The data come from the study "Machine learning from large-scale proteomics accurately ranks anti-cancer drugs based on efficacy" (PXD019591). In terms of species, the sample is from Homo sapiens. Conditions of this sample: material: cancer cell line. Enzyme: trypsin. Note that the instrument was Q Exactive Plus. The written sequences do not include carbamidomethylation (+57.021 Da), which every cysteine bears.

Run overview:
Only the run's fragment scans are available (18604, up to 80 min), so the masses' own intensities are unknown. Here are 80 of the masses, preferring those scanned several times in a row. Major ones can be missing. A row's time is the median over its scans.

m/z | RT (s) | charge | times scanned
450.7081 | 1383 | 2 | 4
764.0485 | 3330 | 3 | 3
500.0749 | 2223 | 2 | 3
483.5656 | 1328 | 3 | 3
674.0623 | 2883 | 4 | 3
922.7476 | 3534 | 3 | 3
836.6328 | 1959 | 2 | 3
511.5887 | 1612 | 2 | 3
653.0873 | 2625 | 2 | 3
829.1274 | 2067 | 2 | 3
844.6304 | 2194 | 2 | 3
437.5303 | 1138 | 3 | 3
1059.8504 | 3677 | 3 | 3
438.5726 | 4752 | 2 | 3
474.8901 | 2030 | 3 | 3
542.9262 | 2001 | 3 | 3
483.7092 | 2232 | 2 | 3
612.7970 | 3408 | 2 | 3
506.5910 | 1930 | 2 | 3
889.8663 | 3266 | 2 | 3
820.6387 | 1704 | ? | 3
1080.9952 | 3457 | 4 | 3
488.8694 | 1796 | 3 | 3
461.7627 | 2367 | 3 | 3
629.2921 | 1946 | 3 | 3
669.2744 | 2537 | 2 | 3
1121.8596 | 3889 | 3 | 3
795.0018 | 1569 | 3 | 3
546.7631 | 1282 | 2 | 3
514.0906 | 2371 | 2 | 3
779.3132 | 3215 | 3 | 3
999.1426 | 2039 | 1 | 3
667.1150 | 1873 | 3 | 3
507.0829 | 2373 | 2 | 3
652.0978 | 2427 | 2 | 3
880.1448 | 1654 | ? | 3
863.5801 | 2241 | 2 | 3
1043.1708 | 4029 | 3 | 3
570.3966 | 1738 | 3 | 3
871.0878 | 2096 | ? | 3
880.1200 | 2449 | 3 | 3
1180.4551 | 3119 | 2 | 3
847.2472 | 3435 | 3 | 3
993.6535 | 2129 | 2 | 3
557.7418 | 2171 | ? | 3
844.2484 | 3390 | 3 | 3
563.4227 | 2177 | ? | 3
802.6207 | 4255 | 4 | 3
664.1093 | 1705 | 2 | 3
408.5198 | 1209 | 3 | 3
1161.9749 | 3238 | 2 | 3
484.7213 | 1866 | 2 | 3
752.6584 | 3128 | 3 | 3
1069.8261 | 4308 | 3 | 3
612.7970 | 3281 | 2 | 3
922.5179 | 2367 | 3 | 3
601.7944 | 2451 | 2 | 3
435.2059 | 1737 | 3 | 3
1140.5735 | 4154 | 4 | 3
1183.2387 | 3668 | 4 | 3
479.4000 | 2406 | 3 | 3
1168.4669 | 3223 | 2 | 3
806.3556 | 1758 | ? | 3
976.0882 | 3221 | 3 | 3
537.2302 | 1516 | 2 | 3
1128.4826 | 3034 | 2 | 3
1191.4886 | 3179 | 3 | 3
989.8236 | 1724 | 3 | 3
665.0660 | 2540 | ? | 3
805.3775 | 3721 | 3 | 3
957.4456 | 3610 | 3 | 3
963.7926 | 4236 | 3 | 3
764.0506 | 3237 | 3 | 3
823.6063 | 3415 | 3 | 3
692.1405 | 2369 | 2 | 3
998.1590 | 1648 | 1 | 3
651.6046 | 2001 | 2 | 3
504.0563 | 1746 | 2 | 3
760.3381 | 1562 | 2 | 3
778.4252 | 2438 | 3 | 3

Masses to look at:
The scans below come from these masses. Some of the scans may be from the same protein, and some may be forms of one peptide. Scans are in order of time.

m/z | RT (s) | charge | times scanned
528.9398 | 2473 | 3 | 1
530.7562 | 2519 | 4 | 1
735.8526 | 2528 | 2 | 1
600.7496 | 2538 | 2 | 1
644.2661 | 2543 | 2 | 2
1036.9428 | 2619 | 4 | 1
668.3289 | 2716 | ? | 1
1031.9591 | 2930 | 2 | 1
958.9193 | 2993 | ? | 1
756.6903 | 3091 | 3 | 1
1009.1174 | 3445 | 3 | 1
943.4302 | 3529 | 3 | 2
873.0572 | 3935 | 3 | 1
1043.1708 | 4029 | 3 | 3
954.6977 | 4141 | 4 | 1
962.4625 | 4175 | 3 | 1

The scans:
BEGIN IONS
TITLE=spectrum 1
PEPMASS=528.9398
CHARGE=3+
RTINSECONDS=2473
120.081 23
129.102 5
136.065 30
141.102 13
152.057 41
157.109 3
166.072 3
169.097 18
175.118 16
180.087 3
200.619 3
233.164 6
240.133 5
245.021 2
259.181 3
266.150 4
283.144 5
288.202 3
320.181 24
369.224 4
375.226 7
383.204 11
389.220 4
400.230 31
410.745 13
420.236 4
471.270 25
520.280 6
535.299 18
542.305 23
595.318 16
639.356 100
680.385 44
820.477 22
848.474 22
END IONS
Fragment annotation: y1+ (175.118); y4+ (400.230); y4++ (200.619); y5+ (471.270); y6+ (542.305); y7+ (639.356); y7++ (320.181); y1-H2O+ (157.109); y4-NH3+ (383.204); b6-H3PO4+ (680.385); b7-H3PO4++ (389.220); b8-H3PO4+ (848.474); a2+ (233.164); internal PA-CO (141.102); internal PA (169.097); internal APA (240.133); internal PAP (266.150); imm(F) (120.081)
Suggested sequence: LFRPPS[Phospho]PAPAAPGAR
Match confidence: 99%

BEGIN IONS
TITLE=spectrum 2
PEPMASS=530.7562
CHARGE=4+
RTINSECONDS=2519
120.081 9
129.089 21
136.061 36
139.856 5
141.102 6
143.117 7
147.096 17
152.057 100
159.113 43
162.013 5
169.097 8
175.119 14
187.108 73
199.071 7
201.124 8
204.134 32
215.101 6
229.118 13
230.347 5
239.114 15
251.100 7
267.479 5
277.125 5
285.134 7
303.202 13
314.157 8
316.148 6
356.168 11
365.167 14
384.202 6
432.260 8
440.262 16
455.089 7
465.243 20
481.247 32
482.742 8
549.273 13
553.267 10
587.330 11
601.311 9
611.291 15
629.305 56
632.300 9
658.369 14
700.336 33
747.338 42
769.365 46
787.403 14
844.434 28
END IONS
Fragment annotation: y2+ (204.134); y3+ (303.202); y4+ (440.262); y5+ (587.330); y6+ (658.369); y7+ (787.403); y8+ (844.434); y11++ (553.267); b2+ (239.114); b6+ (629.305); b7+ (700.336); y2-NH3+ (187.108); b6-H2O+ (611.291); b8-H2O+ (769.365); a6+ (601.311); internal VE-CO (201.124); internal VE (229.118); internal FH (285.134); internal SVE (316.148); internal AFH (356.168); internal FHV (384.202); imm(F) (120.081)
Suggested sequence: HTFSGVASVESSSGEAFHVGK
Match confidence: 99%

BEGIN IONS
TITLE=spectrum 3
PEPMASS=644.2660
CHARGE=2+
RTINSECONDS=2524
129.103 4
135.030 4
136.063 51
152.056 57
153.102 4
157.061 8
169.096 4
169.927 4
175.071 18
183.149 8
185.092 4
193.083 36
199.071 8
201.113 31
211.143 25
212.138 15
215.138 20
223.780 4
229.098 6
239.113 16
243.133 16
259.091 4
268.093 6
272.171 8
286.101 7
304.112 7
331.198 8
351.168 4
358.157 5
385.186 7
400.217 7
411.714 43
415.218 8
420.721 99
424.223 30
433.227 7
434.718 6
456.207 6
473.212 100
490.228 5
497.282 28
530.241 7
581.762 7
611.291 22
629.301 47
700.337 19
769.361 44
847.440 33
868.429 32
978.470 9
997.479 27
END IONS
Against scan 2, the neutral mass is about 832.48 Da lighter. The peaks in common include scan 2's b2+, b6+ and b7+.
Fragment annotation: y2+ (193.083); b2+ (239.113); b4+ (473.212); b6+ (629.301); b7+ (700.337); y2-H2O+ (175.071); y3-H2O+ (304.112); b6-H2O+ (611.291); b8-H3PO4+ (769.361); b8-H3PO4++ (385.186); b9-H3PO4+ (868.429); b9-H3PO4++ (434.718)
Suggested sequence: HTFSGVAS[Phospho]VESS
Match confidence: 99%

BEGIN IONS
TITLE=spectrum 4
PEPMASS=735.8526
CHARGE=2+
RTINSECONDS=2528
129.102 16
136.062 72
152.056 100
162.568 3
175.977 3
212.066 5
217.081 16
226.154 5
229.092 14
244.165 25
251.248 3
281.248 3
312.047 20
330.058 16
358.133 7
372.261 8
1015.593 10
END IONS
Fragment annotation: y2+ (244.165); y3+ (372.261); b2+ (229.092); b3+ (358.133); y1-H2O+ (129.102); y2-H2O+ (226.154); y9-H3PO4+ (1015.593); b2-NH3+ (212.066)
Suggested sequence: NNEVS[Phospho]FSQIKPK
Match confidence: 45%
Not ruled out: NNEVSFS[Phospho]QIKPK 40%
The fragments leave the site open.

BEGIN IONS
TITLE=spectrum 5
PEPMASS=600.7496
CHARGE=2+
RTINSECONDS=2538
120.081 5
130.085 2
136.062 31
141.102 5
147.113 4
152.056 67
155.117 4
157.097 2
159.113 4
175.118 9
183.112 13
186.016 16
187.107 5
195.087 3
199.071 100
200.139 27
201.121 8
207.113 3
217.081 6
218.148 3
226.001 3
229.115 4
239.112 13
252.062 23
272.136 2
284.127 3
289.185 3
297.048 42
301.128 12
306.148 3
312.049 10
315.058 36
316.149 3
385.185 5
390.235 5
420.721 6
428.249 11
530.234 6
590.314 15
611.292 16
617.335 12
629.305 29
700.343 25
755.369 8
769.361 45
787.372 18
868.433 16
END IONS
Against scan 3, the neutral mass is about 87.03 Da lighter. The peaks in common include scan 3's b2+, b6+ and b7+.
Fragment annotation: y1+ (186.016); y2+ (315.058); b2+ (239.112); b5+ (530.234); b6+ (629.305); b7+ (700.343); b8+ (787.372); y2-H3PO4+ (217.081); y2-H2O+ (297.048); y3-H3PO4+ (316.149); b6-H2O+ (611.292); b6-H2O++ (306.148); b8-H2O+ (769.361); b8-H2O++ (385.185); b9-H2O+ (868.433); internal GV (157.097); internal SV-CO (159.113); internal SV (187.107); imm(F) (120.081)
Suggested sequence: HTFSGVASVES[Phospho]
Match confidence: 99%

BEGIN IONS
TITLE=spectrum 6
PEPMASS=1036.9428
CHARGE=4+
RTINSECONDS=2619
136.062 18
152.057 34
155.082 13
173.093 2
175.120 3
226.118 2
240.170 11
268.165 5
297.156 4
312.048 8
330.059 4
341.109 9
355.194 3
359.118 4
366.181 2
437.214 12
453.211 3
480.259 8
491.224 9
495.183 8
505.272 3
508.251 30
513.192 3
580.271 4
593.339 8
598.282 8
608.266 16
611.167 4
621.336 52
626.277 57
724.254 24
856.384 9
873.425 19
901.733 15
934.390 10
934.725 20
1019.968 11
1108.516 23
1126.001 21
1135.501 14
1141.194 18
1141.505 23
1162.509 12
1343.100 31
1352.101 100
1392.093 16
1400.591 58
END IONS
Fragment annotation: nothing assigned
Suggested sequence: not identified

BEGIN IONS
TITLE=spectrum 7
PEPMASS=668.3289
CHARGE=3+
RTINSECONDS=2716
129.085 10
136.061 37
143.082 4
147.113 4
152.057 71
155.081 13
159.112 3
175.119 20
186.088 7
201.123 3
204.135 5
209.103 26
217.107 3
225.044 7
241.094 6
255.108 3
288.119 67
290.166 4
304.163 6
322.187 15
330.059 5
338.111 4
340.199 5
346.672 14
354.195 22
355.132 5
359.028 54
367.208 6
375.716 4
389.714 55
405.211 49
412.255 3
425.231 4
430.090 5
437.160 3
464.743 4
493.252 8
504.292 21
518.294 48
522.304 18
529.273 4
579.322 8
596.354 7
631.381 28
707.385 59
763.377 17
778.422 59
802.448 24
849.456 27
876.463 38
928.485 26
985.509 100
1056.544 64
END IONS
Fragment annotation: y1+ (175.119); y2+ (304.163); y3+ (405.211); y4+ (518.294); y5+ (631.381); y7+ (802.448); b2+ (209.103); b3+ (322.187); b5+ (522.304); b6+ (579.322); b6++ (290.166); b7+ (707.385); b7++ (354.195); b8+ (778.422); b8++ (389.714); b9+ (849.456); b9++ (425.231); y9-H3PO4+ (928.485); y9-H3PO4++ (464.743); y10-H3PO4+ (985.509); y10-H3PO4++ (493.252); y11-H3PO4+ (1056.544); b5-H2O+ (504.292); internal AA (143.082); internal GQ (186.088); internal TV (201.123)
Suggested sequence: AHLTVGQAAAGGS[Phospho]GNLLTER
Match confidence: 99%

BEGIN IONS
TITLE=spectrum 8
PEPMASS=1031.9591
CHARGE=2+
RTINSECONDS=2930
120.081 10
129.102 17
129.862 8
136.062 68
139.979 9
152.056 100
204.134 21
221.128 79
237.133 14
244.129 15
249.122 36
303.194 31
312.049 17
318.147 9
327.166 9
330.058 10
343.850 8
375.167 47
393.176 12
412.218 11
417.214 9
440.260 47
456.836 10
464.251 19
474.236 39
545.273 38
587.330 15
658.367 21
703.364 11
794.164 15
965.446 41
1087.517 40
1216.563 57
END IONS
Fragment annotation: y2+ (204.134); y4+ (440.260); y5+ (587.330); y6+ (658.367); b2+ (249.122); b4+ (393.176); b10+ (965.446); y1-H2O+ (129.102); y11-H3PO4+ (1087.517); y12-H3PO4+ (1216.563); b3-H2O+ (318.147); b4-H2O+ (375.167); b5-H2O+ (474.236); b6-H2O+ (545.273); a2+ (221.128); internal HV (237.133); internal SGV (244.129); imm(F) (120.081)
Suggested sequence: TFSGVASVESS[Phospho]SGEAFHVGK
Match confidence: 35%
Not ruled out: TFSGVASVESSS[Phospho]GEAFHVGK 35%; TFSGVASVES[Phospho]SSGEAFHVGK 15%
The fragments leave the site open.

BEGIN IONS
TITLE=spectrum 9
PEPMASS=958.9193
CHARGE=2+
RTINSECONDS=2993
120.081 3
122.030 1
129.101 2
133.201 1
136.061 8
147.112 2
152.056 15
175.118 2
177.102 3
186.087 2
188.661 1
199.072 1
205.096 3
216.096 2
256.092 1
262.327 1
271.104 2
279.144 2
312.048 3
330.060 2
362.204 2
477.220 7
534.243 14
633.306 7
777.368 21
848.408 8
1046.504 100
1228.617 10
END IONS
Fragment annotation: y1+ (175.118); y5+ (477.220); y6+ (534.243); y7+ (633.306); y9+ (777.368); y10+ (848.408); y12+ (1046.504); b2+ (205.096); y14-H3PO4+ (1228.617); a2+ (177.102); internal GQ (186.087); internal QS (216.096); imm(F) (120.081)
Suggested sequence: GFGQSNS[Phospho]LPTAGSVGGGMGR
Match confidence: 80%
Not ruled out: GFGQS[Phospho]NSLPTAGSVGGGMGR 10%
The fragments leave the site open.

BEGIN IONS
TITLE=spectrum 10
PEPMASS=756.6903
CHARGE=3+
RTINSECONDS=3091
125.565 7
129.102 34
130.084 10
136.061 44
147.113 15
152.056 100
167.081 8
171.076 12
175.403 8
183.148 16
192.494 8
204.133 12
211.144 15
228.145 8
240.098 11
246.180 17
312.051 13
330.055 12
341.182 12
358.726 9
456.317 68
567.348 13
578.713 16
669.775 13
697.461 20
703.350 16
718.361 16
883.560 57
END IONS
Fragment annotation: y1+ (147.113); y2+ (246.180); y4+ (456.317); y6+ (697.461); y8+ (883.560); y1-H2O+ (129.102); y1-NH3+ (130.084); y5-NH3+ (567.348); b2-H3PO4+ (171.076)
Suggested sequence: S[Phospho]TSSAM[Oxidation]SGSHQDLSVIQPIVK
Match confidence: 25%
Not ruled out: ST[Phospho]SSAM[Oxidation]SGSHQDLSVIQPIVK 25%; STSS[Phospho]AM[Oxidation]SGSHQDLSVIQPIVK 10%; STSSAM[Oxidation]SGS[Phospho]HQDLSVIQPIVK 10%
The fragments leave the site open.

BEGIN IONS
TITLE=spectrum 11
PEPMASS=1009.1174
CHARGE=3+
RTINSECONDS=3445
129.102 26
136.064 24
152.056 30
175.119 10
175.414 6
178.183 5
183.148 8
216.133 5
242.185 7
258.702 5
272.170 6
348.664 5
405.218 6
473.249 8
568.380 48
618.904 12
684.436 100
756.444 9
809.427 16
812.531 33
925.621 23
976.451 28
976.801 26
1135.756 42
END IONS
Fragment annotation: y1+ (175.119); y6+ (684.436); y7+ (812.531); y8+ (925.621); y10+ (1135.756); y10++ (568.380); y11++ (618.904); b2+ (216.133); parent-H3PO4+++ (976.451); internal LK (242.185)
Suggested sequence: SKDEEEDEES[Phospho]DDADDTPILKPVSLLR
Match confidence: 50%
Not ruled out: SKDEEEDEESDDADDT[Phospho]PILKPVSLLR 35%; S[Phospho]KDEEEDEESDDADDTPILKPVSLLR 5%
The fragments leave the site open.

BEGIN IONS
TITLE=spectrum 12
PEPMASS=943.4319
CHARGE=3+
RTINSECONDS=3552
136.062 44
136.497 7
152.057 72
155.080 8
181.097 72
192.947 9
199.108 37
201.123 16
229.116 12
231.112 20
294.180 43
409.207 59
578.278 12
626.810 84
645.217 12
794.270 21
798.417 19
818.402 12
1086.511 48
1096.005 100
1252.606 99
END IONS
Fragment annotation: y7+ (798.417); y10++ (578.278); y11+ (1252.606); y11++ (626.810); b2+ (229.116); y21-H3PO4++ (1096.005); b4-H2O+ (409.207); a2+ (201.123); internal PG (155.080); internal PT-H2O (181.097); internal PT (199.108)
Suggested sequence: DLPTIPGVTS[Phospho]PSSDEPPMEASQSHLR
Match confidence: 35%
Not ruled out: DLPTIPGVTSPS[Phospho]SDEPPMEASQSHLR 10%; DLPTIPGVTSPSS[Phospho]DEPPMEASQSHLR 10%; DLPTIPGVT[Phospho]SPSSDEPPMEASQSHLR 5%
The fragments leave the site open.

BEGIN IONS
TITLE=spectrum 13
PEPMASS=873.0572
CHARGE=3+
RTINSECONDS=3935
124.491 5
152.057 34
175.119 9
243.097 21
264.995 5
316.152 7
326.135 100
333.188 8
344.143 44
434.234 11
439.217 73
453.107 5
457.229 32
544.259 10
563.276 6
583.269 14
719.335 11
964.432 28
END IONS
Fragment annotation: y1+ (175.119); y3+ (333.188); y4+ (434.234); y5+ (563.276); b2+ (243.097); b3+ (344.143); b4+ (457.229); b5+ (544.259); y7-H3PO4+ (719.335); y10-H3PO4+ (964.432); b3-H2O+ (326.135); b4-H2O+ (439.217); b6-H2O+ (583.269); a3+ (316.152)
Suggested sequence: [Acetyl]-AETLSGLGDSGAAGAAALSSAS[Phospho]SETGTR
Match confidence: 45%
Not ruled out: [Acetyl]-AETLSGLGDSGAAGAAALSSASS[Phospho]ETGTR 35%; [Acetyl]-AETLSGLGDSGAAGAAALSS[Phospho]ASSETGTR 5%; [Acetyl]-AETLSGLGDSGAAGAAALS[Phospho]SASSETGTR 5%
The fragments leave the site open.

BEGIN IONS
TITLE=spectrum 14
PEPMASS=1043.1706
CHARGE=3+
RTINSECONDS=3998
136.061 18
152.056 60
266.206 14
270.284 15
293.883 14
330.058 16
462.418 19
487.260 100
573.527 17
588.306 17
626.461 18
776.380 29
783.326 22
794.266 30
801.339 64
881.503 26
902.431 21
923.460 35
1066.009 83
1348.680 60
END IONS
Fragment annotation: y5+ (487.260); y6+ (588.306); y8+ (776.380); y9+ (923.460); y14+ (1348.680); b9+ (881.503)
Suggested sequence: VVLGDGVQLPPGDYSTT[Phospho]PGGTLFSTTPGGTR
Match confidence: 25%
Not ruled out: VVLGDGVQLPPGDY[Phospho]STTPGGTLFSTTPGGTR 15%; VVLGDGVQLPPGDYS[Phospho]TTPGGTLFSTTPGGTR 10%; VVLGDGVQLPPGDYST[Phospho]TPGGTLFSTTPGGTR 5%
The fragments leave the site open.

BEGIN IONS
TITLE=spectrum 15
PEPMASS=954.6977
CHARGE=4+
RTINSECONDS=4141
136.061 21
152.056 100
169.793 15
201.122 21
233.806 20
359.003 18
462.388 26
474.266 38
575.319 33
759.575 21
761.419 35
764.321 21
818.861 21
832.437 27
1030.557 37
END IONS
Fragment annotation: y4+ (474.266); y5+ (575.319); y7+ (761.419); y10+ (1030.557); a2+ (201.122)
Suggested sequence: DISAQEGASPASLMAMGTTSPQLSLSSS[Phospho]PTASVTPTTR
Match confidence: 15%
Not ruled out: DISAQEGAS[Phospho]PASLMAMGTTSPQLSLSSSPTASVTPTTR 15%; DISAQEGASPASLMAMGTTS[Phospho]PQLSLSSSPTASVTPTTR 5%
The fragments leave the site open.

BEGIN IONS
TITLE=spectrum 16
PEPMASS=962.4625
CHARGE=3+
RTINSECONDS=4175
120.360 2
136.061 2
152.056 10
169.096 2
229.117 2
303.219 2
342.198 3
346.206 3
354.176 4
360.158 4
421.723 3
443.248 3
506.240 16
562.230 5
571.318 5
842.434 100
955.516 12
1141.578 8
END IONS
Fragment annotation: y3+ (346.206); y6+ (571.318); y9+ (842.434); y9++ (421.723); y10+ (955.516); y12+ (1141.578); b5-H3PO4+ (506.240); internal PA (169.096); internal LD (229.117); internal LLD (342.198); internal PQQ (354.176); internal DLM (360.158); internal TLLD (443.248)
Suggested sequence: EHGS[Phospho]LPQQTTLLDLMDALPSSGPAAQK
Match confidence: 35%
Not ruled out: EHGSLPQQTT[Phospho]LLDLMDALPSSGPAAQK 10%; EHGSLPQQT[Phospho]TLLDLMDALPSSGPAAQK 10%
The fragments leave the site open.

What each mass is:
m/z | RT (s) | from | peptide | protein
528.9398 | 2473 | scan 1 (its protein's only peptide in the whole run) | LFRPPS[Phospho]PAPAAPGAR | YRDC (rests on one peptide)
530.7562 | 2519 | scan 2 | HTFSGVASVESSSGEAFHVGK | AHSG of Bos taurus, a contaminant
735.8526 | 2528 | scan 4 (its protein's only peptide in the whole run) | NNEVS[Phospho]FSQIKPK (site uncertain) | PTPRJ (rests on one peptide)
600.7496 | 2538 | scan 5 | HTFSGVASVES[Phospho] | AHSG of Bos taurus, a contaminant
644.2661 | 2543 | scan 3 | HTFSGVAS[Phospho]VESS | AHSG of Bos taurus, a contaminant
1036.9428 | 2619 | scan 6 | unlabelled | -
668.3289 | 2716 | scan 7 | AHLTVGQAAAGGS[Phospho]GNLLTER | PKP2
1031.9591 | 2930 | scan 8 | TFSGVASVESS[Phospho]SGEAFHVGK (site uncertain) | AHSG of Bos taurus, a contaminant
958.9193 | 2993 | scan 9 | GFGQSNS[Phospho]LPTAGSVGGGMGR (site uncertain) | SAMD4A
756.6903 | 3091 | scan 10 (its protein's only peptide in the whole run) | S[Phospho]TSSAM[Oxidation]SGSHQDLSVIQPIVK (only a guess) | RAB3IP, if the peptide is right (rests on one peptide)
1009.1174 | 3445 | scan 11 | SKDEEEDEES[Phospho]DDADDTPILKPVSLLR (site uncertain) | KAT6A
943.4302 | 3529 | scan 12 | DLPTIPGVTS[Phospho]PSSDEPPMEASQSHLR (only a guess) | EIF4EBP1, if the peptide is right
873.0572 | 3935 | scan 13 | [Acetyl]-AETLSGLGDSGAAGAAALSSAS[Phospho]SETGTR (site uncertain) | SAFB
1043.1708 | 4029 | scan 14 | VVLGDGVQLPPGDYSTT[Phospho]PGGTLFSTTPGGTR (only a guess) | EIF4EBP1, if the peptide is right
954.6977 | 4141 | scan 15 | DISAQEGASPASLMAMGTTSPQLSLSSS[Phospho]PTASVTPTTR (only a guess) | SPECC1L, if the peptide is right
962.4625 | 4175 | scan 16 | EHGS[Phospho]LPQQTTLLDLMDALPSSGPAAQK (only a guess) | EPN2 (or a close relative), if the peptide is right

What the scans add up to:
- Scans 2, 3, 5 and 8: 4 peptides of Alpha-2-HS-glycoprotein (AHSG, P12763, Bos taurus), a common contaminant. These scans cover residues 313-333 of its 359 residues.